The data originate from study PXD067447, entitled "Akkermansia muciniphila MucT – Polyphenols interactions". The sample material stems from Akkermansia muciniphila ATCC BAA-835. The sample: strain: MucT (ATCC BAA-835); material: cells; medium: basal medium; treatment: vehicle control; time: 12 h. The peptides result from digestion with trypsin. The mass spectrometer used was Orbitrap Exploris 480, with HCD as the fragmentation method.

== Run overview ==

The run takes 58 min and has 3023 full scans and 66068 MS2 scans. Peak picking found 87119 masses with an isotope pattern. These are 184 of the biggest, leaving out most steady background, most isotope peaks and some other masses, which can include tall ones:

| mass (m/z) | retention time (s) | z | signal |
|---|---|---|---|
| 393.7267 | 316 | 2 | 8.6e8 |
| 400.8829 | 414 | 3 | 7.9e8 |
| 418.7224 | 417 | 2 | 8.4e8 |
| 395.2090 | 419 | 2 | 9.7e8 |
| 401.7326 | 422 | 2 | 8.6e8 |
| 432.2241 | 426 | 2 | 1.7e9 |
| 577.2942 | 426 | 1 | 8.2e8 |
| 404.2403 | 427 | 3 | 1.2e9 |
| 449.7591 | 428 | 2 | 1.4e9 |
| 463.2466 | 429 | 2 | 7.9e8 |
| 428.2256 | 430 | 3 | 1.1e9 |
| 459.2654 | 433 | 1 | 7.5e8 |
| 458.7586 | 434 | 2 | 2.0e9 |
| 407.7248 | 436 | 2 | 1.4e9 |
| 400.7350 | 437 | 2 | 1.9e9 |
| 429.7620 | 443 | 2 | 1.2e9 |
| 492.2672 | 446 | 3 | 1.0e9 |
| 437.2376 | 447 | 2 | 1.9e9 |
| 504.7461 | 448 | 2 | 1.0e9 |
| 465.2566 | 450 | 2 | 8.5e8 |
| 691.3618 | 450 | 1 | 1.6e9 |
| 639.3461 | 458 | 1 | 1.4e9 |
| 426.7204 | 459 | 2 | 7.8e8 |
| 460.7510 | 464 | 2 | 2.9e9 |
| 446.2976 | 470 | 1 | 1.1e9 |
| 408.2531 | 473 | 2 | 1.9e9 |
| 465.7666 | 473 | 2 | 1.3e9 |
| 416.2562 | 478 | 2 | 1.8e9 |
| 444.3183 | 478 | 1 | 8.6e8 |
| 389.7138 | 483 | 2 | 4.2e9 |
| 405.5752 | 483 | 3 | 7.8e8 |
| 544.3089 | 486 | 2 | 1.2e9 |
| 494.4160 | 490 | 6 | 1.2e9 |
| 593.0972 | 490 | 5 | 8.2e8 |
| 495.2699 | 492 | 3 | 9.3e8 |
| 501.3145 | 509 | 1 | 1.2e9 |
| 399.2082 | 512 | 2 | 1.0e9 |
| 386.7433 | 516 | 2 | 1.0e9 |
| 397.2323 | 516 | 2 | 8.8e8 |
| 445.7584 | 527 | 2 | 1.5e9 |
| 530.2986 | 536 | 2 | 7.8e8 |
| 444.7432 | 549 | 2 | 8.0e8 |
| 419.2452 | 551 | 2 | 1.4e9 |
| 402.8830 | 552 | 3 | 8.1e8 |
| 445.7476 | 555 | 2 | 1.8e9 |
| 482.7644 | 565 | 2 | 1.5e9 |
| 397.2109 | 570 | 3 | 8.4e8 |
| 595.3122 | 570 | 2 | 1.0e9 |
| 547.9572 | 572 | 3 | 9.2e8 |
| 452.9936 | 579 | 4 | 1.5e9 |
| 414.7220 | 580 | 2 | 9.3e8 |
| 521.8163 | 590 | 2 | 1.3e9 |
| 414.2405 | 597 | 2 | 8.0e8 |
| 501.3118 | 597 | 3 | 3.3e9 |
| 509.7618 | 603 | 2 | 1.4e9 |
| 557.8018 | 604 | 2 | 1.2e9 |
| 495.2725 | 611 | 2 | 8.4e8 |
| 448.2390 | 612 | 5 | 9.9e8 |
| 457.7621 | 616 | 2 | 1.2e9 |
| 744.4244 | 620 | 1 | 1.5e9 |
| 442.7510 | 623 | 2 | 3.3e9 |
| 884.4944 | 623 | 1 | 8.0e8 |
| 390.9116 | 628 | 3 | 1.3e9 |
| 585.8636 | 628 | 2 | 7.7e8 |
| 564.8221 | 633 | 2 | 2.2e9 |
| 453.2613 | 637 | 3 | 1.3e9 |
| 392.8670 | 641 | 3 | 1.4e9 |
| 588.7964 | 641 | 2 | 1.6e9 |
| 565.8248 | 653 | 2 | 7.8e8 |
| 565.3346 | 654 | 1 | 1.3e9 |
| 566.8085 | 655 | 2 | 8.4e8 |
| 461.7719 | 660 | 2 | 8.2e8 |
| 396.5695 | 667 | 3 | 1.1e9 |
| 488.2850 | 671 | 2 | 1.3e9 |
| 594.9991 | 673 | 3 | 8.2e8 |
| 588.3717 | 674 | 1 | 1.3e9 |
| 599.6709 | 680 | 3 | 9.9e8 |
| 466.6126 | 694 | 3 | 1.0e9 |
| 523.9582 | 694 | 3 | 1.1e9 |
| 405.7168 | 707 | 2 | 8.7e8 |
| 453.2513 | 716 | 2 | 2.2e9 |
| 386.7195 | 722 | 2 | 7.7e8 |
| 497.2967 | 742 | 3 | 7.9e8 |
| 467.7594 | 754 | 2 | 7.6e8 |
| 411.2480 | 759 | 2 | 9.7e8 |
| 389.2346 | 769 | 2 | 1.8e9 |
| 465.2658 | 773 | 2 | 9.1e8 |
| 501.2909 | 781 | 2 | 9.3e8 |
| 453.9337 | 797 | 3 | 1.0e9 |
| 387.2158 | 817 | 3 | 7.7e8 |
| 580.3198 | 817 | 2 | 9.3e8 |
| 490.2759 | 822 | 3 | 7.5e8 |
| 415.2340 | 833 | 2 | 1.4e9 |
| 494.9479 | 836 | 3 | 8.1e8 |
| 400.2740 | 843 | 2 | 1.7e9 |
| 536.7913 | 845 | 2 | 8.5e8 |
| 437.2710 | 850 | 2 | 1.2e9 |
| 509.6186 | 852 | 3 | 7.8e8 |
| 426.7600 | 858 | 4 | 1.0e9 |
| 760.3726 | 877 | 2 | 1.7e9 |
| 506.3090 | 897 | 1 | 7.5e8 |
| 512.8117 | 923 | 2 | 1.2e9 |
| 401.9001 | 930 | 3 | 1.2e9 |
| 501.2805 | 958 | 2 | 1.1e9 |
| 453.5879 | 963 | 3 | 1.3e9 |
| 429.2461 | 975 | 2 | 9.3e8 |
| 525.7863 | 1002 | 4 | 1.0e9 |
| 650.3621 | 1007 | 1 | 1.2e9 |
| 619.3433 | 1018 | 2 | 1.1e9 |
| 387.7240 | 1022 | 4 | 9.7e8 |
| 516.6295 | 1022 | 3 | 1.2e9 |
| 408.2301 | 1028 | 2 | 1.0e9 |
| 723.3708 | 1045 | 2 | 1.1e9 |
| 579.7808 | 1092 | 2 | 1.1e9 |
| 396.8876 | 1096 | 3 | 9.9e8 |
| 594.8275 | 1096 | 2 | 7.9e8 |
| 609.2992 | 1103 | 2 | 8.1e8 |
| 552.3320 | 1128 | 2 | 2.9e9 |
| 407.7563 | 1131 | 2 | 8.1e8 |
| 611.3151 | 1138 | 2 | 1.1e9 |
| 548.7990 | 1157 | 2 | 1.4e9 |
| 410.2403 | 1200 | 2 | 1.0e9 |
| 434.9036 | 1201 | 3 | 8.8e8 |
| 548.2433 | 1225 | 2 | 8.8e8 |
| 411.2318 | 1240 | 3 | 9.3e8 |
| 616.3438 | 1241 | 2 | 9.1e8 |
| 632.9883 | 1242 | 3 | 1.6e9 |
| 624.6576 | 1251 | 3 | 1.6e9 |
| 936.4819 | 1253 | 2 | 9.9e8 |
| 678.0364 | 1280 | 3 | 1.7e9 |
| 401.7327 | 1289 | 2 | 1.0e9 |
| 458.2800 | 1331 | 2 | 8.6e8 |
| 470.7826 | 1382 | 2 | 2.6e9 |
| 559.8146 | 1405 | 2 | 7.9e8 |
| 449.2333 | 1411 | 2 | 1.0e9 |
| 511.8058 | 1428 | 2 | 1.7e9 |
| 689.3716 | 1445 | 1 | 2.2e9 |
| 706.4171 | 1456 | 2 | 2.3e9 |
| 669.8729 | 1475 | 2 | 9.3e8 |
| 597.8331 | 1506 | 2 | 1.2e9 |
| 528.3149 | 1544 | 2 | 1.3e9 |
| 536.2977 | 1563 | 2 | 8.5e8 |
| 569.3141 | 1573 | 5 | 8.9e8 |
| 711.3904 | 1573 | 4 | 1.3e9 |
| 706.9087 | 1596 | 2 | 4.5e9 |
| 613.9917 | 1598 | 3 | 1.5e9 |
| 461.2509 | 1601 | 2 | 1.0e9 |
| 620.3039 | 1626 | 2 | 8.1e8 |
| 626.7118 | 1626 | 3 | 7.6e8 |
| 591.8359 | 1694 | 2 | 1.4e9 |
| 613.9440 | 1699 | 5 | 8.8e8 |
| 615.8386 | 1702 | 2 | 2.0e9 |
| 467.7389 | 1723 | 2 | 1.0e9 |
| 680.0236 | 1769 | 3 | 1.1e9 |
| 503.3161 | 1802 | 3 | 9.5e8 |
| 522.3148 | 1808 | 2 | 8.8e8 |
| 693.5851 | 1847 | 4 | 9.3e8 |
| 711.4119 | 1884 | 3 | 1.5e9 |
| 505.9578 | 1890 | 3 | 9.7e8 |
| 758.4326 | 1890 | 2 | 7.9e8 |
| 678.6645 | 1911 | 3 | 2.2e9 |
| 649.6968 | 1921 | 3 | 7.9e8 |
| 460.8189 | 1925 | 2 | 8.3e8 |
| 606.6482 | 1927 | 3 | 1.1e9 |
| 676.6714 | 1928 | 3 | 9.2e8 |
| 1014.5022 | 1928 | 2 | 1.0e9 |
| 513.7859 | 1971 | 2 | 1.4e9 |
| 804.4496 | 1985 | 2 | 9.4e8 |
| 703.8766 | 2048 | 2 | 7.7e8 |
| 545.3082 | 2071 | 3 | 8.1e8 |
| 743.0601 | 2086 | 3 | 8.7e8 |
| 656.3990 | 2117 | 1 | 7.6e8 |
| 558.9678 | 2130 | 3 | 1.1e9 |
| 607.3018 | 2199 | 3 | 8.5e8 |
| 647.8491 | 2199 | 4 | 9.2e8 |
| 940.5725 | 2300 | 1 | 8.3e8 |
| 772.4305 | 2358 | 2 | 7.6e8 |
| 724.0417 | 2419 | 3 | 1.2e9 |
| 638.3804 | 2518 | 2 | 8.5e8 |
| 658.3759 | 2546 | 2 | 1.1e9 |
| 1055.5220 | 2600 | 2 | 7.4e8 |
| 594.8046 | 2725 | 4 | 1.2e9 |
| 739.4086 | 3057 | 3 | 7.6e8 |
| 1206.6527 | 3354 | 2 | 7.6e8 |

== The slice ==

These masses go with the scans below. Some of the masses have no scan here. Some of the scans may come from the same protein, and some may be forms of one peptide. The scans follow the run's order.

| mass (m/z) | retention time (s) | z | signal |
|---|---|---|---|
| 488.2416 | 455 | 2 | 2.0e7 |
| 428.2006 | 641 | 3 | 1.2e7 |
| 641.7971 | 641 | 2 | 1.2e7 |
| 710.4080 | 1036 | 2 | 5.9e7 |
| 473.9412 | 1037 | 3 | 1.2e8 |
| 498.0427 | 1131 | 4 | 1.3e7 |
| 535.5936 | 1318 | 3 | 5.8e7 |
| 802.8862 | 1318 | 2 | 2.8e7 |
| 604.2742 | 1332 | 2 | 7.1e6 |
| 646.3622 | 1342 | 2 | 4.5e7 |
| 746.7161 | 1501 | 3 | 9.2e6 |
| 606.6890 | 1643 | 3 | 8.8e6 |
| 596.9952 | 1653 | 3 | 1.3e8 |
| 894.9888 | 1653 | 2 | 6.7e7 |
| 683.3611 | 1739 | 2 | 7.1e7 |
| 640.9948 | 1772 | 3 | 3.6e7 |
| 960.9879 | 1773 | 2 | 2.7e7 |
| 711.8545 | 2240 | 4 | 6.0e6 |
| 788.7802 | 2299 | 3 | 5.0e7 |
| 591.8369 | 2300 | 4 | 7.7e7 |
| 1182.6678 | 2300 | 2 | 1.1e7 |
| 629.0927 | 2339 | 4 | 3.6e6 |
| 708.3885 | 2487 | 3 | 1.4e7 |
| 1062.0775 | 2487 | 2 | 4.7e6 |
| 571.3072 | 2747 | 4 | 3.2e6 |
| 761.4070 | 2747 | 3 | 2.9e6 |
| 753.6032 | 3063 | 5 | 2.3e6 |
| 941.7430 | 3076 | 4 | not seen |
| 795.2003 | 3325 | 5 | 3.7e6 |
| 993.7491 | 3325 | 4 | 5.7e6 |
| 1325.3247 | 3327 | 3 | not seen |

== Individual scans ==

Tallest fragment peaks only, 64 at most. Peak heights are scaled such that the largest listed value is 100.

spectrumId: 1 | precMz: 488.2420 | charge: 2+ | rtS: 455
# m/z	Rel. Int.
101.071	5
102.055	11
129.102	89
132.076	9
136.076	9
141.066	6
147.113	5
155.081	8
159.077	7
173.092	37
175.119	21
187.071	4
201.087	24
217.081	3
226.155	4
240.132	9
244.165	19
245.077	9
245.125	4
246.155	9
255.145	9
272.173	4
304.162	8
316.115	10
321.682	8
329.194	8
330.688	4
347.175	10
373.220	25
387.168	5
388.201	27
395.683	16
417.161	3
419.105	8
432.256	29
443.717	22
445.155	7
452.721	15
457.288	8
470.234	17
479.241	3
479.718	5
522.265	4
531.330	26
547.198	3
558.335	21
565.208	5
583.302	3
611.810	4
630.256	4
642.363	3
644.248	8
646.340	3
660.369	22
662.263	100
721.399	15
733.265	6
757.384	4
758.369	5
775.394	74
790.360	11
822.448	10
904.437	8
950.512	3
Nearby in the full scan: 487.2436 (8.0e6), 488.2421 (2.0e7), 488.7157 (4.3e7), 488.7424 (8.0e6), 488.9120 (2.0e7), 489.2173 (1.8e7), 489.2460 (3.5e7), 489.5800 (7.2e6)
Possible identities: unknown
Seems to contain ions of: GEKPCDCPK (2+), giving y1 147.113, b2 187.071, y2 244.165, y3 347.175, y5 565.208, b6 630.256, y6 662.263, b7 733.265, y7 790.360

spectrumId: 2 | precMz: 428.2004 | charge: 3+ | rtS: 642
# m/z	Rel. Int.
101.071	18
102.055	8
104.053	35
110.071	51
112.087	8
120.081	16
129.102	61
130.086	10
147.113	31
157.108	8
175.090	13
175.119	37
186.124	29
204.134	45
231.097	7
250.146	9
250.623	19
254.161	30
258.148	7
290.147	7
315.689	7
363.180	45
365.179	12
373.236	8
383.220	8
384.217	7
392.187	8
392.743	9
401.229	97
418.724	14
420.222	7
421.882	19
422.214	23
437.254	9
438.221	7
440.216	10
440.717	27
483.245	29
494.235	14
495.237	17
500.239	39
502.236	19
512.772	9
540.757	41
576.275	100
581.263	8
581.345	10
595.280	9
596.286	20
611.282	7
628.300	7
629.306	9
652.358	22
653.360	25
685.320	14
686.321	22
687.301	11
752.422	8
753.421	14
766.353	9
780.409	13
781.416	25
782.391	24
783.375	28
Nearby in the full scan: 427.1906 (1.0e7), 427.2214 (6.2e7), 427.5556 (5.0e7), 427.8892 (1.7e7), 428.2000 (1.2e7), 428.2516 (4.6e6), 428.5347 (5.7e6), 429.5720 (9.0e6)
Possible identities:
1) MADEQRDYVR - 0.99
Assigned peaks: [(101.071, "immonium Q"), (102.055, "immonium E"), (104.053, "immonium M"), (112.087, "immonium R-NH3"), (157.108, "y1-H2O"), (175.090, "a2"), (175.119, "y1"), (418.724, "y6++"), (420.222, "y3-NH3"), (437.254, "y3"), (483.245, "y7++"), (540.757, "y8++"), (576.275, "y9++")]
Apparently also in the isolation window: RPFPPGQHGMR (3+), giving b2 254.161, y3 363.180, b3 401.229, y4 500.239, y5 628.300, b6 652.358, y6 685.320

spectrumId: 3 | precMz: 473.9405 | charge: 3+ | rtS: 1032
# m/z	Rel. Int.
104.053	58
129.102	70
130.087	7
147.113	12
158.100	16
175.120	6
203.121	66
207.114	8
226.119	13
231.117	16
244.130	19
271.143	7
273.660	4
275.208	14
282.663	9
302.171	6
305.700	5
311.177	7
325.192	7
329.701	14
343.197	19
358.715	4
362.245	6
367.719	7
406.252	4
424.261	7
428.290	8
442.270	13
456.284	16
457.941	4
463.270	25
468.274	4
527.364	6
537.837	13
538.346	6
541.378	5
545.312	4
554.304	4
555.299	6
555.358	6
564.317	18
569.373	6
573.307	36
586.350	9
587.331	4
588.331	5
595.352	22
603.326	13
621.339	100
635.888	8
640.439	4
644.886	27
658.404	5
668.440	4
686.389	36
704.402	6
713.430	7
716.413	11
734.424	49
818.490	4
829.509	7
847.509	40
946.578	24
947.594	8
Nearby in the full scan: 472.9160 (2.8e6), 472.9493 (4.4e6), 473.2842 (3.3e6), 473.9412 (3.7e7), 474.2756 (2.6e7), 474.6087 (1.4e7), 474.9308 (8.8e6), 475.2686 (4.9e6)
Possible identities:
1) MVDKVILGTGMKK - 0.99
Assigned peaks: [(104.053, "immonium M"), (129.102, "y1-H2O"), (130.087, "y1-NH3"), (147.113, "y1"), (203.121, "a2"), (231.117, "b2"), (244.130, "internal DK"), (273.660, "y5-H2O++"), (275.208, "y2"), (282.663, "y5++"), (302.171, "y6-H2O++"), (311.177, "y6++"), (343.197, "internal VDK"), (358.715, "y7-H2O++"), (367.719, "y7++"), (406.252, "y3"), (424.261, "y8++"), (442.270, "internal VDKV"), (456.284, "internal DKVI"), (463.270, "y4"), (537.837, "y10++"), (545.312, "a5"), (555.299, "b5-H2O"), (564.317, "y5"), (573.307, "b5"), (586.350, "y11-H2O++"), (595.352, "y11++"), (603.326, "y6-H2O"), (621.339, "y6"), (635.888, "y12-H2O++"), (644.886, "y12++"), (686.389, "b6"), (716.413, "y7-H2O"), (734.424, "y7"), (847.509, "y8"), (946.578, "y9")]

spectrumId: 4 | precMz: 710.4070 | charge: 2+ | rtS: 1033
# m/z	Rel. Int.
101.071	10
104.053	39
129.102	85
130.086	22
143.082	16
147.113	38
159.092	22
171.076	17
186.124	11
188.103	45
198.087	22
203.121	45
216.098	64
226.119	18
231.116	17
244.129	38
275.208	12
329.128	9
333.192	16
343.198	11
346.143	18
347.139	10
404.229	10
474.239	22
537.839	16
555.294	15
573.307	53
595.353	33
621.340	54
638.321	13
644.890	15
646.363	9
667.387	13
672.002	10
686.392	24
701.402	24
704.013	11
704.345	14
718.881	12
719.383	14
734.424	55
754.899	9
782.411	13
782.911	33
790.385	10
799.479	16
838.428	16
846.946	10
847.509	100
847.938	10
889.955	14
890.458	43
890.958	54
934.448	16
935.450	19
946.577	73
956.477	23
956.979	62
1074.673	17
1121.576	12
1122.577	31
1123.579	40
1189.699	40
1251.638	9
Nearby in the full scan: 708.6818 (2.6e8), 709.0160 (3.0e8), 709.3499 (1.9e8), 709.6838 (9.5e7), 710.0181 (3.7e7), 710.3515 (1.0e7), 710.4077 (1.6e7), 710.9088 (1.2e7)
The same neutral mass as scan 3, at another charge and at about the same time. The peaks in common include scan 3's y2, y6, y7, y8, y9, y10++, y11++ and y12++.
Possible identities:
1) MVDKVILGTGMKK - 0.99
Assigned peaks: [(104.053, "immonium M"), (129.102, "y1-H2O"), (130.086, "y1-NH3"), (147.113, "y1"), (198.087, "internal GTG-H2O"), (203.121, "a2"), (216.098, "internal GTG"), (231.116, "b2"), (244.129, "internal DK"), (275.208, "y2"), (343.198, "internal VDK"), (346.143, "b3"), (347.139, "internal GTGM"), (474.239, "b4"), (537.839, "y10++"), (555.294, "b5-H2O"), (573.307, "b5"), (595.353, "y11++"), (621.340, "y6"), (644.890, "y12++"), (686.392, "b6"), (701.402, "parent-H2O++"), (734.424, "y7"), (799.479, "b7"), (847.509, "y8"), (946.577, "y9"), (1074.673, "y10"), (1189.699, "y11")]

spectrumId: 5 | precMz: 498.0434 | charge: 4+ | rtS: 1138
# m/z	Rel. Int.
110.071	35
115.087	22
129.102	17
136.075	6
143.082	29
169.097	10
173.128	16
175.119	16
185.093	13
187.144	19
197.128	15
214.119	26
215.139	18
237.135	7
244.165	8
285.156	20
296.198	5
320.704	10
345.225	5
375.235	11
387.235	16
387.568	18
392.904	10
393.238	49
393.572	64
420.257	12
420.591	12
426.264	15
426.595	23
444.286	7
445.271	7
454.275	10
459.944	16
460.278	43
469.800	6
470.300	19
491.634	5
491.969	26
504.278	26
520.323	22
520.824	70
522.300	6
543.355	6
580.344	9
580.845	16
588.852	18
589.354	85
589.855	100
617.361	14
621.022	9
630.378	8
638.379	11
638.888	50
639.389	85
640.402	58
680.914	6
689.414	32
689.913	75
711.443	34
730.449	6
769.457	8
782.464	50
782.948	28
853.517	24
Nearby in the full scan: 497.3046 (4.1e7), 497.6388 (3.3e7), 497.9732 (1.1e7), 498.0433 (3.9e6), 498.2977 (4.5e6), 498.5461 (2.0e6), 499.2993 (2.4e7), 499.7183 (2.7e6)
Possible identities:
1) KPSIPDEHKKVLLESLR - 0.90
Assigned peaks: [(110.071, "immonium H"), (175.119, "y1"), (375.235, "y3"), (470.300, "y8-H2O++"), (504.278, "y4"), (543.355, "y9++"), (617.361, "y5"), (621.022, "y16+++"), (730.449, "y6")]

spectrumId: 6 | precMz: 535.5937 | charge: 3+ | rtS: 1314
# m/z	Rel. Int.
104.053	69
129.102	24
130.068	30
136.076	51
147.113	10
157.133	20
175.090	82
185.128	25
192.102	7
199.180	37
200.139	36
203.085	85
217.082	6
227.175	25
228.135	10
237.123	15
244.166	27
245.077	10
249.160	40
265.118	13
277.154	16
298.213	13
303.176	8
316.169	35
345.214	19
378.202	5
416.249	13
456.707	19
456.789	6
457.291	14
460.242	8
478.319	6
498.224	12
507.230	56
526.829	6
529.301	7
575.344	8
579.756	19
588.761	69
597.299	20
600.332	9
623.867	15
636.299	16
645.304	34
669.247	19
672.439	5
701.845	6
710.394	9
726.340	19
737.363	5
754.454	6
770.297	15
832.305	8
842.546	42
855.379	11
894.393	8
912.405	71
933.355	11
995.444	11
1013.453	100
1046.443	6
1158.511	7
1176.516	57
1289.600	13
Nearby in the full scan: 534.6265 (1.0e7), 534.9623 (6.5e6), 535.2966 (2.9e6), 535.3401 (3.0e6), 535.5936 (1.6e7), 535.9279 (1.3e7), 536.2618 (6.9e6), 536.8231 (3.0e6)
Possible identities:
1) MAILYTGEEHDTPK - 0.99
Assigned peaks: [(104.053, "immonium M"), (129.102, "y1-H2O"), (136.076, "immonium Y"), (147.113, "y1"), (157.133, "internal AI-CO"), (175.090, "a2"), (185.128, "internal AI"), (199.180, "internal IL-CO"), (203.085, "b2"), (217.082, "internal DT"), (227.175, "internal IL"), (237.123, "internal YT-CO"), (244.166, "y2"), (249.160, "internal LY-CO"), (265.118, "internal YT"), (277.154, "internal LY"), (298.213, "internal AIL"), (316.169, "b3"), (345.214, "y3"), (378.202, "internal LYT"), (456.707, "y8++"), (460.242, "y4"), (498.224, "y9-H2O++"), (507.230, "y9++"), (579.756, "y10-H2O++"), (588.761, "y10++"), (597.299, "y5"), (636.299, "y11-H2O++"), (645.304, "y11++"), (701.845, "y12++"), (726.340, "y6"), (737.363, "y13++"), (855.379, "y7"), (894.393, "y8-H2O"), (912.405, "y8"), (995.444, "y9-H2O"), (1013.453, "y9"), (1158.511, "y10-H2O"), (1176.516, "y10"), (1289.600, "y11")]

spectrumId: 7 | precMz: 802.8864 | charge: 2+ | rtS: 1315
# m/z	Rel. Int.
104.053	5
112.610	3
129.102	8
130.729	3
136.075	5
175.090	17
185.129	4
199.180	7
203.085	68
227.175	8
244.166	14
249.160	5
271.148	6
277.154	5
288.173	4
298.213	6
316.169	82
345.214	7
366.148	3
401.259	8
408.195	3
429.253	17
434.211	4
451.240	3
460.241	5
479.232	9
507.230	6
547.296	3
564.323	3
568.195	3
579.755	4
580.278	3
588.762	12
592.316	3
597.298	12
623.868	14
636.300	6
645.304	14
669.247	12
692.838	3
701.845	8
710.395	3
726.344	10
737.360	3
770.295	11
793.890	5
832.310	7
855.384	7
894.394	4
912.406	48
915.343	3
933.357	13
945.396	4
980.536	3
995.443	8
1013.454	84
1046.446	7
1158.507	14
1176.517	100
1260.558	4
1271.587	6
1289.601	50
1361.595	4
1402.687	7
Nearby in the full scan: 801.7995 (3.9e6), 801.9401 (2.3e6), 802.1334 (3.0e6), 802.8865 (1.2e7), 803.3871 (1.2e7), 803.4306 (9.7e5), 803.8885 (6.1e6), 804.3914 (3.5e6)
The same neutral mass as scan 6, at another charge and at about the same time. Recurring here: that scan's y9, y9++, y10, y10++, y11, y11++, y12++ and y13++.
Possible identities:
1) MAILYTGEEHDTPK - 0.99
Assigned peaks: [(104.053, "immonium M"), (129.102, "y1-H2O"), (136.075, "immonium Y"), (175.090, "a2"), (185.129, "internal AI"), (199.180, "internal IL-CO"), (203.085, "b2"), (227.175, "internal IL"), (244.166, "y2"), (249.160, "internal LY-CO"), (277.154, "internal LY"), (288.173, "a3"), (298.213, "internal AIL"), (316.169, "b3"), (345.214, "y3"), (401.259, "a4"), (429.253, "b4"), (460.241, "y4"), (507.230, "y9++"), (564.323, "a5"), (579.755, "y10-H2O++"), (580.278, "y5-NH3"), (588.762, "y10++"), (592.316, "b5"), (597.298, "y5"), (636.300, "y11-H2O++"), (645.304, "y11++"), (692.838, "y12-H2O++"), (701.845, "y12++"), (726.344, "y6"), (737.360, "y13++"), (855.384, "y7"), (894.394, "y8-H2O"), (912.406, "y8"), (995.443, "y9-H2O"), (1013.454, "y9"), (1158.507, "y10-H2O"), (1176.517, "y10"), (1260.558, "b11"), (1271.587, "y11-H2O"), (1289.601, "y11"), (1361.595, "b12"), (1402.687, "y12")]

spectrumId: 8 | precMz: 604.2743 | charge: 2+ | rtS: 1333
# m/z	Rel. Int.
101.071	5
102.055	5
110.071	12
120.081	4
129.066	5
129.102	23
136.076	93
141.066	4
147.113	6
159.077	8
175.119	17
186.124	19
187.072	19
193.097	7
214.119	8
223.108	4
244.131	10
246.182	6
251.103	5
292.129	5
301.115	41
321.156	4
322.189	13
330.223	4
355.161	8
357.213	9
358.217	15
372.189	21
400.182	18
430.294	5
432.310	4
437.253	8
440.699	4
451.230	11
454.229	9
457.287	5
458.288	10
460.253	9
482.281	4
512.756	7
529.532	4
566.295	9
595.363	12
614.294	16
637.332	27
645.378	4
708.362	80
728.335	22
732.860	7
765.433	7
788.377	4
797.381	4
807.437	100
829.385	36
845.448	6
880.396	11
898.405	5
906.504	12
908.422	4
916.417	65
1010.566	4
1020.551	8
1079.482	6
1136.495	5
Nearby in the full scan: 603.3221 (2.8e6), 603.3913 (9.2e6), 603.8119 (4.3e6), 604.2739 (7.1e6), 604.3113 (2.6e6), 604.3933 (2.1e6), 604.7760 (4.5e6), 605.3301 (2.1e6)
Possible identities:
1) AGYSTNYEFR - 0.99
Assigned peaks: [(101.071, "a2"), (102.055, "immonium E"), (120.081, "immonium F"), (129.066, "b2"), (136.076, "immonium Y"), (175.119, "y1"), (292.129, "b3"), (322.189, "y2"), (451.230, "y3"), (614.294, "y4"), (728.335, "y5"), (829.385, "y6"), (898.405, "y7-H2O"), (916.417, "y7"), (1079.482, "y8"), (1136.495, "y9")]
Apparently also in the isolation window: GENVVAAEVYR (2+), giving b2 187.072, b3 301.115, b4 400.182, y3 437.253, y4 566.295, y5 637.332, y7 807.437, y8 906.504, y9 1020.551

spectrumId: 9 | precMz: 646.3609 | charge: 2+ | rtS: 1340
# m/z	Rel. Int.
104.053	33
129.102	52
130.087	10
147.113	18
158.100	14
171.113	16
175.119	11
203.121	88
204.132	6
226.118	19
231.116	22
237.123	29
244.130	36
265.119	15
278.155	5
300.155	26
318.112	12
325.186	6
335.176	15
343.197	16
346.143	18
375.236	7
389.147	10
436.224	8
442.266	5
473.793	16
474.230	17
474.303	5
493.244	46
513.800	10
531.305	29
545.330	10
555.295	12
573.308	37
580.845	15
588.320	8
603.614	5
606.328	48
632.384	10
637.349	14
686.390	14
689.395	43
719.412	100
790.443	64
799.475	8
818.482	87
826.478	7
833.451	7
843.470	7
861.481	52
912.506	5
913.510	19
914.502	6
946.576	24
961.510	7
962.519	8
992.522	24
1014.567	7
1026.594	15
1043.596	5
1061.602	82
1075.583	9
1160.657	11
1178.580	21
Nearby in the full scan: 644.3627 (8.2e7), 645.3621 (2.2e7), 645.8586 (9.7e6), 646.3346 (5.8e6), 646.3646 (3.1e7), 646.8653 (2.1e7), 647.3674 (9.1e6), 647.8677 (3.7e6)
Against scan 4, this peptide measures about 128.09 Da lighter. Recurring here: scan 4's b2, b3, b5, b6, b7 and y1. Shifted by that mass: scan 4's y6 to 493.244 (y5 here), y7 to 606.328 (y6 here), y8 to 719.412 (y7 here), y9 to 818.482 (y8 here), y10 to 946.576 (y9 here).
Possible identities:
1) MVDKVILGTGMK - 0.99
Assigned peaks: [(104.053, "immonium M"), (129.102, "y1-H2O"), (130.087, "y1-NH3"), (147.113, "y1"), (203.121, "a2"), (231.116, "b2"), (244.130, "internal DK"), (278.155, "y2"), (335.176, "y3"), (343.197, "internal VDK"), (346.143, "b3"), (436.224, "y4"), (442.266, "internal VDKV"), (473.793, "y9++"), (493.244, "y5"), (531.305, "y10++"), (555.295, "b5-H2O"), (573.308, "b5"), (580.845, "y11++"), (588.320, "y6-H2O"), (606.328, "y6"), (637.349, "parent-H2O++"), (686.390, "b6"), (719.412, "y7"), (799.475, "b7"), (818.482, "y8"), (946.576, "y9"), (1014.567, "b10"), (1043.596, "y10-H2O"), (1061.602, "y10")]
Apparently also in the isolation window: IGEMATGSAVSIR (2+), giving b2 171.113, y1 175.119, b3 300.155, y3 375.236, y4 474.303, y7 689.395, y8 790.443, y9 861.481, y10 992.522, y12 1178.580

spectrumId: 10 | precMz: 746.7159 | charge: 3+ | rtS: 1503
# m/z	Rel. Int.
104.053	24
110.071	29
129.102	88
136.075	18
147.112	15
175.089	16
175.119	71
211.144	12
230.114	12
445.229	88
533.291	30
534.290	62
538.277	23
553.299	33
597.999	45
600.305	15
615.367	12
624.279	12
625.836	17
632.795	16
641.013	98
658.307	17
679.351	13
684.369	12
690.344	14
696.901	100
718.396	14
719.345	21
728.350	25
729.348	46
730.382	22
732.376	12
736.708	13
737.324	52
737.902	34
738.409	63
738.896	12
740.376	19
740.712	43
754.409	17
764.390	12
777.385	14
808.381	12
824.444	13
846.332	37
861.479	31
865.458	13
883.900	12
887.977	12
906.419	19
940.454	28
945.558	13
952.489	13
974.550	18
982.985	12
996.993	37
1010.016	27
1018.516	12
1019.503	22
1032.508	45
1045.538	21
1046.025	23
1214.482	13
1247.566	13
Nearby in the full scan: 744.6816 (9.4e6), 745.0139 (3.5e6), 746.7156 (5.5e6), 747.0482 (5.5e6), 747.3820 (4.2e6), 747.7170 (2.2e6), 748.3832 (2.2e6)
Possible identities:
1) MADEQRDYVRISQSSLIAR - 0.99
Assigned peaks: [(104.053, "immonium M"), (136.075, "immonium Y"), (175.089, "a2"), (175.119, "y1"), (615.367, "y11++"), (624.279, "b10-NH3++"), (632.795, "b10++"), (641.013, "y16+++"), (679.351, "y17+++"), (696.901, "y12++"), (740.712, "parent-H2O+++"), (754.409, "y13++"), (846.332, "b7"), (861.479, "y8"), (883.900, "b15++"), (887.977, "y15-NH3++"), (940.454, "b16++"), (952.489, "y16-NH3++"), (974.550, "y9"), (996.993, "b17++"), (1010.016, "y17-NH3++"), (1018.516, "y17++"), (1032.508, "b18++"), (1045.538, "y18-NH3++"), (1247.566, "b10-NH3")]

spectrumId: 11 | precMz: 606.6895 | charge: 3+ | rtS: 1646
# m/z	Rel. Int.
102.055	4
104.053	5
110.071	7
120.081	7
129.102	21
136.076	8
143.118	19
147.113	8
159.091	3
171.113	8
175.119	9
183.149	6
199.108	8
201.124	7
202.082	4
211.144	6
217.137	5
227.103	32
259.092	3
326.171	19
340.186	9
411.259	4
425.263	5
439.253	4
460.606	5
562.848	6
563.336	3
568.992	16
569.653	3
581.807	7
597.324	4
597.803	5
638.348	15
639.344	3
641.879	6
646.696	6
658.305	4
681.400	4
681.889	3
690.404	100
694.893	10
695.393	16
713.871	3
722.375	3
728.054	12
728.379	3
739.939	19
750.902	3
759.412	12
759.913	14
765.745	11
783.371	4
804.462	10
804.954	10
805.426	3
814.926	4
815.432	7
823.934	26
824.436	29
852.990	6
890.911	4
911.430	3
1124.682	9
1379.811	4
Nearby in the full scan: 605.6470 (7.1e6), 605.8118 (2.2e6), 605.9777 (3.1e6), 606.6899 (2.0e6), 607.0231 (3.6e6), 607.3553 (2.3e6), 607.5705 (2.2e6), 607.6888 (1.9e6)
Possible identities:
1) IPEVPSAPALRPVSGSIK - 0.90
Assigned peaks: [(102.055, "immonium E"), (129.102, "y1-H2O"), (147.113, "y1"), (183.149, "a2"), (211.144, "b2"), (326.171, "internal PEV"), (340.186, "b3"), (411.259, "a4"), (439.253, "b4"), (562.848, "y11++"), (568.992, "y17+++"), (641.879, "y13++"), (681.400, "y14-H2O++"), (681.889, "y14-NH3++"), (690.404, "y14++"), (739.939, "y15++"), (804.462, "y16++"), (852.990, "y17++"), (1124.682, "y11"), (1379.811, "y14")]

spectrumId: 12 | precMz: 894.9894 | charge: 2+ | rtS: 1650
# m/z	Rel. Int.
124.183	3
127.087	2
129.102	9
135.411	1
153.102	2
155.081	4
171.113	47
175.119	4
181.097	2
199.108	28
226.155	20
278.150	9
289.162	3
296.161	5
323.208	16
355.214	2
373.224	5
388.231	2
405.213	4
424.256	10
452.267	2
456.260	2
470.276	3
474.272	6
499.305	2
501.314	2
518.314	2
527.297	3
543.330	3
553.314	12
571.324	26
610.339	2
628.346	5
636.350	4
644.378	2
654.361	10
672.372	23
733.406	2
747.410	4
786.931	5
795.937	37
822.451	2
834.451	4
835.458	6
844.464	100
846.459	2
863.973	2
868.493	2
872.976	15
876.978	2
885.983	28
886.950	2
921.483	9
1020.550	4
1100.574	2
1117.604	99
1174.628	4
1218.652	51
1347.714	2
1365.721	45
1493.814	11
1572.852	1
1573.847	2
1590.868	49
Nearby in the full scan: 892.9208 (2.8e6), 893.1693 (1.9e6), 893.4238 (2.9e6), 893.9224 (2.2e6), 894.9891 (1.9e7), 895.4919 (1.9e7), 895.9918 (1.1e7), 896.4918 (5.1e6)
Possible identities:
1) TPPKFTPVSTTMLVNR - 0.99
Assigned peaks: [(171.113, "a2"), (175.119, "y1"), (181.097, "b2-H2O"), (199.108, "b2"), (226.155, "internal PK"), (278.150, "b3-H2O"), (289.162, "y2"), (296.161, "b3"), (323.208, "internal PPK"), (373.224, "internal PKF"), (388.231, "y3"), (424.256, "b4"), (470.276, "internal PPKF"), (474.272, "internal PKFT"), (501.314, "y4"), (543.330, "a5"), (553.314, "b5-H2O"), (571.324, "b5"), (644.378, "a6"), (654.361, "b6-H2O"), (672.372, "b6"), (733.406, "y6"), (747.410, "y13++"), (786.931, "y14-H2O++"), (795.937, "y14++"), (834.451, "y7"), (835.458, "y15-H2O++"), (844.464, "y15++"), (868.493, "b8"), (885.983, "parent-H2O++"), (921.483, "y8"), (1020.550, "y9"), (1100.574, "y10-NH3"), (1117.604, "y10"), (1218.652, "y11"), (1347.714, "y12-H2O"), (1365.721, "y12"), (1493.814, "y13"), (1572.852, "y14-H2O"), (1573.847, "y14-NH3"), (1590.868, "y14")]

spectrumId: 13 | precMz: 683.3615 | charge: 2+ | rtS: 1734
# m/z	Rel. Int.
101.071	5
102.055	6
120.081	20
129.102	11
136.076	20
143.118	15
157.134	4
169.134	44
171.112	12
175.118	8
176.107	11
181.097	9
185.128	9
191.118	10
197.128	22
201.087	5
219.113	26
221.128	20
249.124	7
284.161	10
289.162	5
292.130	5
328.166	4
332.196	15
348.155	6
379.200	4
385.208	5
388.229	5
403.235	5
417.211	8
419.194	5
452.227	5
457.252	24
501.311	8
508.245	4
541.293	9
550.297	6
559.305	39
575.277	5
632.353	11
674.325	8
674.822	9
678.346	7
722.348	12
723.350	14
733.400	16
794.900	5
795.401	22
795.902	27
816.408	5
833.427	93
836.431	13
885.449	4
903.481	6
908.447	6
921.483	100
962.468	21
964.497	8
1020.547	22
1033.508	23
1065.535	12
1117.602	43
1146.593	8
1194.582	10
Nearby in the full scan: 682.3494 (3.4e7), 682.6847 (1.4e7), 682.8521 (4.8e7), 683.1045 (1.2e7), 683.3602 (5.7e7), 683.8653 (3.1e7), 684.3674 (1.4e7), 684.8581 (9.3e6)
Relative to scan 12, this peptide measures about 423.26 Da lighter. The peaks in common include scan 12's y1, y2, y3, y4, y6, y8, y9 and y10. Moved by the same mass: that scan's b6 to 249.124 (b2 here).
Possible identities:
1) FTPVSTTMLVNR - 0.99
Assigned peaks: [(120.081, "immonium F"), (175.118, "y1"), (221.128, "a2"), (249.124, "b2"), (284.161, "internal PVS"), (289.162, "y2"), (328.166, "b3-H2O"), (385.208, "internal TPVS"), (388.229, "y3"), (501.311, "y4"), (550.297, "y10-H2O++"), (559.305, "y10++"), (632.353, "y5"), (733.400, "y6"), (921.483, "y8"), (1020.547, "y9"), (1117.602, "y10")]

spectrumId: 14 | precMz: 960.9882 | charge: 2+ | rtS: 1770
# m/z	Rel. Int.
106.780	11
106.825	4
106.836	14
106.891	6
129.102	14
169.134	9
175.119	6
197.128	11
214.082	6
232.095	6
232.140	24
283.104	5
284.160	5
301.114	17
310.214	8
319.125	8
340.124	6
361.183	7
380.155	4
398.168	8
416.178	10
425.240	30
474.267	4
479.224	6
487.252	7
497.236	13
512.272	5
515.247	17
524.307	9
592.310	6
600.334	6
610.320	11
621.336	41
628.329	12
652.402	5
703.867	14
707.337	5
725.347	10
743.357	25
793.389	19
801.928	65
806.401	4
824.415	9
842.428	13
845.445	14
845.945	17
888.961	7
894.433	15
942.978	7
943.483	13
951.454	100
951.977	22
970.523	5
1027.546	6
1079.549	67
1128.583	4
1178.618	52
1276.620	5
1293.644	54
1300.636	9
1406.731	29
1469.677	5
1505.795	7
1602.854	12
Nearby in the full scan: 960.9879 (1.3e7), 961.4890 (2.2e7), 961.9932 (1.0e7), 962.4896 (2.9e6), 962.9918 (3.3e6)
Possible identities:
1) SGSSPVLDVKGTGDFLEGR - 0.99
Assigned peaks: [(169.134, "internal PV-CO"), (175.119, "y1"), (197.128, "internal PV"), (214.082, "b3-H2O"), (232.095, "b3"), (232.140, "y2"), (284.160, "internal SPV"), (301.114, "b4-H2O"), (310.214, "internal PVL"), (319.125, "b4"), (361.183, "y3"), (398.168, "b5-H2O"), (416.178, "b5"), (425.240, "internal PVLD"), (474.267, "y4"), (487.252, "a6"), (497.236, "b6-H2O"), (515.247, "b6"), (524.307, "internal PVLDV"), (600.334, "a7"), (610.320, "b7-H2O"), (621.336, "y5"), (628.329, "b7"), (652.402, "internal PVLDVK"), (703.867, "y13++"), (725.347, "b8-H2O"), (743.357, "b8"), (793.389, "y7"), (801.928, "y15++"), (824.415, "b9-H2O"), (842.428, "b9"), (845.445, "y16++"), (845.945, "y16++ isotope"), (888.961, "y17++"), (894.433, "y8"), (951.454, "y9"), (951.977, "parent-H2O++"), (970.523, "b10"), (1027.546, "b11"), (1079.549, "y10"), (1128.583, "b12"), (1178.618, "y11"), (1276.620, "y12-NH3"), (1293.644, "y12"), (1300.636, "b14"), (1406.731, "y13"), (1505.795, "y14"), (1602.854, "y15")]

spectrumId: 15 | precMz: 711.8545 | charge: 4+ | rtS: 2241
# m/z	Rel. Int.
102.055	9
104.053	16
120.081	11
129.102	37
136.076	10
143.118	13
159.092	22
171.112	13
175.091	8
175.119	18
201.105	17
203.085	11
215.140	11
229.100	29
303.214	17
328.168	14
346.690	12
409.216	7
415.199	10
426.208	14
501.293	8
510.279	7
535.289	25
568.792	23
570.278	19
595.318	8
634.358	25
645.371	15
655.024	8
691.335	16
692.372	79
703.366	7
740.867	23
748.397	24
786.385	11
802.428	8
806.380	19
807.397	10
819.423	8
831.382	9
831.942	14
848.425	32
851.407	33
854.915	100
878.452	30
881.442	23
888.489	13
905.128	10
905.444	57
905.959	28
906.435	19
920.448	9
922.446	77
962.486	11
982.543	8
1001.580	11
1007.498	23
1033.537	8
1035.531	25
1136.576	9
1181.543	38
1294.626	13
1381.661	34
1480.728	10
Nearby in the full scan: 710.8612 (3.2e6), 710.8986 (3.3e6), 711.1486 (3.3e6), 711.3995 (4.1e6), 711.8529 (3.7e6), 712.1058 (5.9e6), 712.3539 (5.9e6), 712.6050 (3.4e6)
Possible identities:
1) KGSYVVNCAITPMVSLC[+71.0371]EWPYEKR - 0.90
Assigned peaks: [(102.055, "immonium E"), (104.053, "immonium M"), (136.076, "immonium Y"), (159.092, "immonium W"), (175.119, "y1"), (201.105, "internal PM-CO"), (215.140, "internal IT"), (229.100, "internal PM"), (303.214, "y2"), (328.168, "internal PMV"), (346.690, "y5++"), (415.199, "internal PMVS"), (426.208, "b8++"), (535.289, "b5"), (568.792, "b11++"), (570.278, "y13+++"), (595.318, "y4"), (634.358, "b6"), (691.335, "y10++"), (692.372, "y5"), (740.867, "y11++"), (748.397, "b7"), (806.380, "y12++"), (851.407, "b8"), (854.915, "y13++"), (878.452, "y6"), (905.444, "y14++"), (922.446, "b9"), (1007.498, "y7"), (1035.531, "b10"), (1136.576, "b11"), (1181.543, "y8"), (1294.626, "y9"), (1381.661, "y10"), (1480.728, "y11")]

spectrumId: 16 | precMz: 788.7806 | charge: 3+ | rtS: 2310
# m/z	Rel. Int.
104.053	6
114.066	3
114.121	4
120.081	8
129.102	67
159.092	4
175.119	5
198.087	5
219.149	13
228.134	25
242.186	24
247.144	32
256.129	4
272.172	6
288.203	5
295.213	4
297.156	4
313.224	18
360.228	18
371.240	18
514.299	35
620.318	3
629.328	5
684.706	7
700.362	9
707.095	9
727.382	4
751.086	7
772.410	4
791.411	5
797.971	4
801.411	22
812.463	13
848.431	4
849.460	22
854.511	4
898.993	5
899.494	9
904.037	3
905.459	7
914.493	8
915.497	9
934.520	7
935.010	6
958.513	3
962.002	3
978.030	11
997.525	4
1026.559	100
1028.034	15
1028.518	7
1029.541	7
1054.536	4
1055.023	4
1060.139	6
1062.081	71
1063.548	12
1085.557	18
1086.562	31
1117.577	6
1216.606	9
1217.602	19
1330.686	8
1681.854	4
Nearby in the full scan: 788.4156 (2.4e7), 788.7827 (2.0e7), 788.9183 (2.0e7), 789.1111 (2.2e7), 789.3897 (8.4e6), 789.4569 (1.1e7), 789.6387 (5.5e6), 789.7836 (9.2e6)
Possible identities:
1) IKAPSAVPLRVDFAGGWLDVPR - 0.90
Assigned peaks: [(120.081, "immonium F"), (159.092, "immonium W"), (175.119, "y1"), (242.186, "b2"), (256.129, "internal APS"), (272.172, "y2"), (295.213, "b3-H2O"), (313.224, "b3"), (371.240, "y3"), (684.706, "y19+++"), (751.086, "y21+++"), (849.460, "y15++"), (898.993, "y16++"), (899.494, "y16++ isotope"), (934.520, "y17++"), (978.030, "y18++"), (1026.559, "y19++"), (1062.081, "y20++"), (1117.577, "y10")]
Apparently also in the isolation window: VFLMGNLTADPELR (2+), giving b2 247.144, y2 288.203, b3 360.228, y4 514.299, y5 629.328, y6 700.362, y7 801.411, y8 914.493, y10 1085.557, y11 1216.606

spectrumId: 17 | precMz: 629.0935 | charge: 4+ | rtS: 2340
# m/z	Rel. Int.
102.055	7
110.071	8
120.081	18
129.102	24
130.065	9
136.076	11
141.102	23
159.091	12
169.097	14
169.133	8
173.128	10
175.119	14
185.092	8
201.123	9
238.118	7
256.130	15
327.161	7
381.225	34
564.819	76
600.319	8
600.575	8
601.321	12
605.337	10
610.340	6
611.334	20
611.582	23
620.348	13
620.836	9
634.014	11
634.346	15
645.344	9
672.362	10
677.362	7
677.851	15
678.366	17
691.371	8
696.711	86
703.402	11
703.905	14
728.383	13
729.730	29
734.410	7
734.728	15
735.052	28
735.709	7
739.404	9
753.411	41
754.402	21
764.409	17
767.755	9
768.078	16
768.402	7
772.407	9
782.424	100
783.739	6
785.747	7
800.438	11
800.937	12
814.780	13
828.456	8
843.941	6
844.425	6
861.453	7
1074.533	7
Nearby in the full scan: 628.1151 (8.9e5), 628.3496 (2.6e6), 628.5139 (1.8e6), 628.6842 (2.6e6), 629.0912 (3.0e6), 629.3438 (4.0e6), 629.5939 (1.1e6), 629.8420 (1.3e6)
Possible identities:
1) APSAVPLRVDFAGGWLDVPRYAR - 0.90
Assigned peaks: [(120.081, "immonium F"), (136.076, "immonium Y"), (141.102, "a2"), (159.091, "immonium W"), (169.097, "b2"), (175.119, "y1"), (185.092, "internal PS"), (238.118, "b3-H2O"), (256.130, "b3"), (381.225, "y6++"), (611.334, "y22++++"), (611.582, "y22++++ isotope"), (645.344, "y11++"), (696.711, "y18+++"), (729.730, "y19+++"), (753.411, "y20+++"), (754.402, "y13++"), (782.424, "y21+++"), (814.780, "y22+++")]

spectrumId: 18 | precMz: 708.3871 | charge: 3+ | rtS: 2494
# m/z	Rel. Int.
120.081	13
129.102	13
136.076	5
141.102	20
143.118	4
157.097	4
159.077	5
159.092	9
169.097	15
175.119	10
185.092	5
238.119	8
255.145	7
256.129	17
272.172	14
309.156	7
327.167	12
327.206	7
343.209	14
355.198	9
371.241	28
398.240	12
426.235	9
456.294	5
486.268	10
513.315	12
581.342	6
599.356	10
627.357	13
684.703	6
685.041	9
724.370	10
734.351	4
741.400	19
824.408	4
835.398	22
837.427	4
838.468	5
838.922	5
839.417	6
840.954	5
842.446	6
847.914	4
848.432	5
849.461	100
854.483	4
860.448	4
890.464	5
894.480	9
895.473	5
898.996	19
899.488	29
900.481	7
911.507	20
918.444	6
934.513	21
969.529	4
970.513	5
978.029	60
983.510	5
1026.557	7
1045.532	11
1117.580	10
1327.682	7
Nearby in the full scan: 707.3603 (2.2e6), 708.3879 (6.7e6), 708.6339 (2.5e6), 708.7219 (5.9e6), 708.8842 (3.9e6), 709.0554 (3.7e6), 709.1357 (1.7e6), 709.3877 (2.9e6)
Against scan 16, the neutral mass is about 241.18 Da lighter. Recurring here: that scan's y3, y10, y15++, y16++, y17++, y18++, y19++ and y19+++.
Possible identities:
1) APSAVPLRVDFAGGWLDVPR - 0.99
Assigned peaks: [(120.081, "immonium F"), (141.102, "a2"), (157.097, "internal PS-CO"), (159.077, "internal SA"), (159.092, "immonium W"), (169.097, "b2"), (175.119, "y1"), (185.092, "internal PS"), (238.119, "b3-H2O"), (255.145, "y2-NH3"), (256.129, "b3"), (272.172, "y2"), (309.156, "b4-H2O"), (327.167, "b4"), (355.198, "internal PSAV"), (371.241, "y3"), (398.240, "a5"), (426.235, "b5"), (486.268, "y4"), (581.342, "y5-H2O"), (599.356, "y5"), (684.703, "y19+++"), (685.041, "y19+++ isotope"), (840.954, "y15-NH3++"), (842.446, "y7"), (849.461, "y15++"), (898.996, "y16++"), (934.513, "y17++"), (970.513, "y9"), (978.029, "y18++"), (1026.557, "y19++"), (1117.580, "y10")]
Apparently also in the isolation window: ADYDRITPLKDATFSILGLNNGIAPR (4+), giving y3 343.209, y4 456.294, y5 513.315, y6 627.357, b6 734.351, y7 741.400, b7 835.398, y8 854.483, y9 911.507, b9 1045.532

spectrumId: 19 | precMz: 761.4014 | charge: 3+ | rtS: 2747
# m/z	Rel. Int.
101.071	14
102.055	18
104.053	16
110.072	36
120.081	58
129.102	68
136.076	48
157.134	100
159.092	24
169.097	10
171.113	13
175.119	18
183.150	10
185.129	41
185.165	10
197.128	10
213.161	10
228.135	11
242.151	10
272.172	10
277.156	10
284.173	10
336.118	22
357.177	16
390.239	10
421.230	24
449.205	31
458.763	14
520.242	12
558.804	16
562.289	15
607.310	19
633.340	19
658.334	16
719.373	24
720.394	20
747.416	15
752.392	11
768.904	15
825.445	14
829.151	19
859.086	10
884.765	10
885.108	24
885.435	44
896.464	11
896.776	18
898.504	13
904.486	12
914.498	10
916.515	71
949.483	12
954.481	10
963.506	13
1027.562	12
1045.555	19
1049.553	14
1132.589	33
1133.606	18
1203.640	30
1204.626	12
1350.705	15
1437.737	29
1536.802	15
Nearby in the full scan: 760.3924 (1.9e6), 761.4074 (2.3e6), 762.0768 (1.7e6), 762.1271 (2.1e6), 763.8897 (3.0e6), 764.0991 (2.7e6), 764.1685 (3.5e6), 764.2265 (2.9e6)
Possible identities:
1) ALGDYLIVSFASEPVLWHHK - 0.90
Assigned peaks: [(102.055, "immonium E"), (110.072, "immonium H"), (120.081, "immonium F"), (129.102, "y1-H2O"), (136.076, "immonium Y"), (157.134, "a2"), (159.092, "immonium W"), (171.113, "internal LG"), (185.129, "b2"), (185.165, "internal IV-CO"), (197.128, "internal PV"), (213.161, "internal IV"), (242.151, "b3"), (277.156, "internal YL"), (284.173, "y2"), (336.118, "internal GDY"), (357.177, "b4"), (390.239, "internal YLI"), (421.230, "y3"), (449.205, "internal LGDY"), (458.763, "y7++"), (520.242, "b5"), (607.310, "y4"), (719.373, "y12++"), (720.394, "y5"), (768.904, "y13++"), (825.445, "y14++"), (914.498, "b9-H2O"), (916.515, "y7"), (963.506, "y16++"), (1027.562, "y8-H2O"), (1045.555, "y8"), (1049.553, "y18++"), (1132.589, "y9"), (1203.640, "y10"), (1350.705, "y11"), (1437.737, "y12"), (1536.802, "y13")]

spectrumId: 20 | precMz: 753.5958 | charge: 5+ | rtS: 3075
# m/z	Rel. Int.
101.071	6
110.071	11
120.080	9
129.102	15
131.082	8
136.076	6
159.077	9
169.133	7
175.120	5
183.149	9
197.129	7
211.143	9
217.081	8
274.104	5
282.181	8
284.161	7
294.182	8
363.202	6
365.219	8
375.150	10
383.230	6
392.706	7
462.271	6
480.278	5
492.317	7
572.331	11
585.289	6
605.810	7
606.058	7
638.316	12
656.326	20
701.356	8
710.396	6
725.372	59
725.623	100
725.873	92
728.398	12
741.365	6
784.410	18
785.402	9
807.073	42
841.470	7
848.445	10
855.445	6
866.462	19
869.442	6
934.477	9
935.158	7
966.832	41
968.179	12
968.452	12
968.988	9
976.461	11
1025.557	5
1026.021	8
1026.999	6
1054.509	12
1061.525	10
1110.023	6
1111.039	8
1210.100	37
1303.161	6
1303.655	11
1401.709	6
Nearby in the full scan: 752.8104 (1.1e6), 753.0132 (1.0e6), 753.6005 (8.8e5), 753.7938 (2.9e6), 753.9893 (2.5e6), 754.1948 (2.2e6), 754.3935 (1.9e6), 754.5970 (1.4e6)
Possible identities:
1) SADTPLAPLPPVSVPTVADQVWRMWQHPDFHIR - 0.90
Assigned peaks: [(101.071, "immonium Q"), (110.071, "immonium H"), (120.080, "immonium F"), (131.082, "a2"), (159.077, "b2"), (175.120, "y1"), (274.104, "b3"), (282.181, "internal PLA"), (284.161, "internal PVS"), (294.182, "internal PPV"), (375.150, "b4"), (383.230, "internal TPLA"), (392.706, "y6++"), (492.317, "internal PLAPL"), (572.331, "y4"), (585.289, "b6"), (638.316, "b7-H2O"), (656.326, "b7"), (784.410, "y6"), (807.073, "y19+++"), (848.445, "b9-H2O"), (866.462, "b9"), (934.477, "y23+++"), (966.832, "y24+++"), (1061.525, "y16++"), (1111.039, "y17++"), (1210.100, "y19++"), (1303.161, "y21++"), (1303.655, "y21++ isotope")]

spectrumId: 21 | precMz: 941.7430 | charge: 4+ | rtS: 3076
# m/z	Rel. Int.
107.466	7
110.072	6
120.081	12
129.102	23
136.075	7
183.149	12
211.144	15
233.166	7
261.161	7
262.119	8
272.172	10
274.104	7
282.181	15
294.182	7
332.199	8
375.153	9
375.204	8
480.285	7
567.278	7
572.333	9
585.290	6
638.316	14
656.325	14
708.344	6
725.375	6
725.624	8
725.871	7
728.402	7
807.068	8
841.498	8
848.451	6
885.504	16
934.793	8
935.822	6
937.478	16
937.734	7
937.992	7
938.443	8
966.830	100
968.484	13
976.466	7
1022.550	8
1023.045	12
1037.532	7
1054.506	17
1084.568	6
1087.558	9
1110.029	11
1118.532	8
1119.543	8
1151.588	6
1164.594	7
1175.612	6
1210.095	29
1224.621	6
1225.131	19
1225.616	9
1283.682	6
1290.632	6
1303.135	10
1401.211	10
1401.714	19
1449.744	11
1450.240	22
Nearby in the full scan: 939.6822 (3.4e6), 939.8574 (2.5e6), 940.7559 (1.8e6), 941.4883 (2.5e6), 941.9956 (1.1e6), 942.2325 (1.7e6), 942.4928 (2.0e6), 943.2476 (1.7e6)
Same neutral mass as scan 20, at another charge and at about the same time. The peaks in common include scan 20's b4, b6, b7, y4, y19++, y19+++, y21++ and y24+++.
Possible identities:
1) SADTPLAPLPPVSVPTVADQVWRMWQHPDFHIR - 0.90
Assigned peaks: [(110.072, "immonium H"), (120.081, "immonium F"), (274.104, "b3"), (282.181, "internal PLA"), (294.182, "internal PPV"), (375.153, "b4"), (480.285, "internal PPVSV"), (567.278, "b6-H2O"), (572.333, "y4"), (585.290, "b6"), (638.316, "b7-H2O"), (656.325, "b7"), (807.068, "y19+++"), (848.451, "b9-H2O"), (937.478, "parent-NH3++++"), (937.734, "parent-NH3++++ isotope"), (937.992, "parent-NH3++++ 2nd isotope"), (966.830, "y24+++"), (968.484, "y14++"), (1210.095, "y19++"), (1303.135, "y21++"), (1401.211, "y23++"), (1401.714, "y23++ isotope"), (1449.744, "y24++"), (1450.240, "y24++ isotope")]

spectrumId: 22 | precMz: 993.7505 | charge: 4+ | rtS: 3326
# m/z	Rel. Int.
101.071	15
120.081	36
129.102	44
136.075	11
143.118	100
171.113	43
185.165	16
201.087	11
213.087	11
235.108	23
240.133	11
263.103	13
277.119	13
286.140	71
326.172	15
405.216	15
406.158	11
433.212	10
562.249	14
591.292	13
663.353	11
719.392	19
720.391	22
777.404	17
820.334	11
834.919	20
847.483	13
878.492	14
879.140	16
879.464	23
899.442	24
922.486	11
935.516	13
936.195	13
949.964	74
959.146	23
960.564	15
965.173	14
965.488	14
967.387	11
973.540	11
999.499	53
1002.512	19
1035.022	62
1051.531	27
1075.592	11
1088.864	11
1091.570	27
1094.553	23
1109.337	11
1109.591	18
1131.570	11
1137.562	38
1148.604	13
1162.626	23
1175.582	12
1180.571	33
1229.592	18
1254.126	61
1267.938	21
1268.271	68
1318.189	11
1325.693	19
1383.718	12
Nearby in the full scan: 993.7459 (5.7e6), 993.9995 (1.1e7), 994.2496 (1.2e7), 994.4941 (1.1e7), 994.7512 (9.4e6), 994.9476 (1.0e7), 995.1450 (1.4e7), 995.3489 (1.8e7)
Possible identities:
1) GLDFEEEFLQEKPDILAVTEDDLYSDIKKELCAR - 0.90
Assigned peaks: [(101.071, "immonium Q"), (120.081, "immonium F"), (136.075, "immonium Y"), (143.118, "a2"), (171.113, "b2"), (213.087, "internal PD"), (235.108, "internal DF-CO"), (263.103, "internal DF"), (277.119, "internal FE"), (286.140, "b3"), (326.172, "internal PDI"), (405.216, "a4"), (433.212, "b4"), (562.249, "b5"), (591.292, "y5"), (663.353, "y11++"), (719.392, "y6"), (777.404, "y13++"), (820.334, "b7"), (834.919, "y14++"), (847.483, "y7"), (879.140, "y23+++"), (899.442, "y15++"), (949.964, "y16++"), (960.564, "y8"), (967.387, "b8"), (999.499, "y17++"), (1002.512, "y26+++"), (1035.022, "y18++"), (1051.531, "y27+++"), (1075.592, "y9"), (1091.570, "y19++"), (1094.553, "y28+++"), (1137.562, "y29+++"), (1162.626, "y10"), (1180.571, "y30+++"), (1229.592, "y31+++"), (1254.126, "y22++"), (1267.938, "y32+++"), (1268.271, "y32+++ isotope"), (1318.189, "y23++"), (1325.693, "y11")]

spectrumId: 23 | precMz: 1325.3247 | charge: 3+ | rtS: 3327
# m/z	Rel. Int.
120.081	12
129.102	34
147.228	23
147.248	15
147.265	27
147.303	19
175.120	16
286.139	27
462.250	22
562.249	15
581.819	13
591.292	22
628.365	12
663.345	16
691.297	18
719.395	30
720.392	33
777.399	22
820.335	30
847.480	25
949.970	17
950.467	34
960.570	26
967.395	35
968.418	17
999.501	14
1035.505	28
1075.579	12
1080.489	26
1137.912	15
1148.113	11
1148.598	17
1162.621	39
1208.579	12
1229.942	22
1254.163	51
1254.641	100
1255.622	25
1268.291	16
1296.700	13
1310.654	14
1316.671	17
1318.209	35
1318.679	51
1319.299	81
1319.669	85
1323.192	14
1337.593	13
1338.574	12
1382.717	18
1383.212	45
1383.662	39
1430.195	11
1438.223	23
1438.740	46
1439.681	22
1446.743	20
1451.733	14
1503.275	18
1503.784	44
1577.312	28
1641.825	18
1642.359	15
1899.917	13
Possible identities:
1) GLDFEEEFLQEKPDILAVTEDDLYSDIKKELCAR with an M+2 precursor - 0.70
2) GLDFEEEFLQ[+0.9840]EKPDILAVTEDDLYSDIKKELCAR with an M+1 precursor - 0.25
Assigned peaks, assuming the first: [(120.081, "immonium F"), (175.120, "y1"), (286.139, "b3"), (462.250, "y4"), (562.249, "b5"), (581.819, "y10++"), (591.292, "y5"), (663.345, "y11++"), (691.297, "b6"), (719.395, "y6"), (720.392, "y6 isotope"), (777.399, "y13++"), (820.335, "b7"), (847.480, "y7"), (949.970, "y16++"), (950.467, "y16++ isotope"), (960.570, "y8"), (967.395, "b8"), (999.501, "y17++"), (1075.579, "y9"), (1080.489, "b9"), (1148.113, "y20++"), (1162.621, "y10"), (1254.163, "y22++"), (1318.209, "y23++"), (1337.593, "b11"), (1382.717, "y24++"), (1383.212, "y24++ isotope"), (1438.223, "y25-NH3++"), (1446.743, "y25++"), (1503.275, "y26++"), (1503.784, "y26++ isotope")]

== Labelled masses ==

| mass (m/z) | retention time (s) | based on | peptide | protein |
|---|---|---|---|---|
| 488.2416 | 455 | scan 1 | not assigned | - |
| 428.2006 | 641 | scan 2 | MADEQRDYVR | Cytidyltransferase-related domain protein (B2ULM4) |
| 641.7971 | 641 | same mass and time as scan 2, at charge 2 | MADEQRDYVR | Cytidyltransferase-related domain protein (B2ULM4) |
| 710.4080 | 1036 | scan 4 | MVDKVILGTGMKK | Cytidyltransferase-related domain protein (B2ULM4) |
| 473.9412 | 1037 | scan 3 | MVDKVILGTGMKK | Cytidyltransferase-related domain protein (B2ULM4) |
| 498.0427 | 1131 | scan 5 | KPSIPDEHKKVLLESLR | Cytidyltransferase-related domain protein (B2ULM4) |
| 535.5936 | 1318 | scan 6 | MAILYTGEEHDTPK | Cytidyltransferase-related domain protein (B2ULM4) |
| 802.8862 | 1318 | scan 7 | MAILYTGEEHDTPK | Cytidyltransferase-related domain protein (B2ULM4) |
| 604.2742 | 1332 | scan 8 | AGYSTNYEFR | Uncharacterized protein (B2UNF9) |
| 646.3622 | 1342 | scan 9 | MVDKVILGTGMK | Cytidyltransferase-related domain protein (B2ULM4) |
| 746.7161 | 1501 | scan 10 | MADEQRDYVRISQSSLIAR | Cytidyltransferase-related domain protein (B2ULM4) |
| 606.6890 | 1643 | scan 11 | IPEVPSAPALRPVSGSIK | Uncharacterized protein (B2UNF9) |
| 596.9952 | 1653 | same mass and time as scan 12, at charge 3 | TPPKFTPVSTTMLVNR | Cytidyltransferase-related domain protein (B2ULM4) |
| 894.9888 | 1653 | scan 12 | TPPKFTPVSTTMLVNR | Cytidyltransferase-related domain protein (B2ULM4) |
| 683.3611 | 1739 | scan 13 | FTPVSTTMLVNR | Cytidyltransferase-related domain protein (B2ULM4) |
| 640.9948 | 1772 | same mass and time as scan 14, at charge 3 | SGSSPVLDVKGTGDFLEGR | Cytidyltransferase-related domain protein (B2ULM4) |
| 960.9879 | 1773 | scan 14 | SGSSPVLDVKGTGDFLEGR | Cytidyltransferase-related domain protein (B2ULM4) |
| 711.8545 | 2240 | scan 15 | KGSYVVNCAITPMVSLC[+71.0371]EWPYEKR | Cytidyltransferase-related domain protein (B2ULM4) |
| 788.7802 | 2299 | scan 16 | IKAPSAVPLRVDFAGGWLDVPR | Cytidyltransferase-related domain protein (B2ULM4) |
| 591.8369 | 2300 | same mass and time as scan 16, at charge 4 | IKAPSAVPLRVDFAGGWLDVPR | Cytidyltransferase-related domain protein (B2ULM4) |
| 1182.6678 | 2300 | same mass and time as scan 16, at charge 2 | IKAPSAVPLRVDFAGGWLDVPR | Cytidyltransferase-related domain protein (B2ULM4) |
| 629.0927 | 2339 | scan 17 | APSAVPLRVDFAGGWLDVPRYAR | Cytidyltransferase-related domain protein (B2ULM4) |
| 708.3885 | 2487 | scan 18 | APSAVPLRVDFAGGWLDVPR | Cytidyltransferase-related domain protein (B2ULM4) |
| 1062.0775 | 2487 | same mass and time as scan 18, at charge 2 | APSAVPLRVDFAGGWLDVPR | Cytidyltransferase-related domain protein (B2ULM4) |
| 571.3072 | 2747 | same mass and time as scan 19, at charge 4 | ALGDYLIVSFASEPVLWHHK | Cytidyltransferase-related domain protein (B2ULM4) |
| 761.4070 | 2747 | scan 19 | ALGDYLIVSFASEPVLWHHK | Cytidyltransferase-related domain protein (B2ULM4) |
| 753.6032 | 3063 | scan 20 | SADTPLAPLPPVSVPTVADQVWRMWQHPDFHIR | TonB C-terminal domain-containing protein (B2UMS1) |
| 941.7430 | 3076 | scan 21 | SADTPLAPLPPVSVPTVADQVWRMWQHPDFHIR | TonB C-terminal domain-containing protein (B2UMS1) |
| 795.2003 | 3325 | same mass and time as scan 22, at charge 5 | GLDFEEEFLQEKPDILAVTEDDLYSDIKKELCAR | Cytidyltransferase-related domain protein (B2ULM4) |
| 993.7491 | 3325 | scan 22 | GLDFEEEFLQEKPDILAVTEDDLYSDIKKELCAR | Cytidyltransferase-related domain protein (B2ULM4) |
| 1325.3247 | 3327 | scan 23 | GLDFEEEFLQEKPDILAVTEDDLYSDIKKELCAR with an M+2 precursor (uncertain) | Cytidyltransferase-related domain protein (B2ULM4) |

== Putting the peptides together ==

- Scans 2, 3, 4, 5, 6, 7, 9, 10, 12, 13, 14, 15, 16, 17, 18, 19, 22 and 23: 15 peptides of Cytidyltransferase-related domain protein (Amuc_1591, B2ULM4). These scans cover residues 26-45, 48-111, 122-186 and 230-281 of its 363 residues.
- Scans 8 and 11: 2 peptides of Uncharacterized protein (Amuc_0433, B2UNF9). These scans cover residues 28-55 of its 275 residues.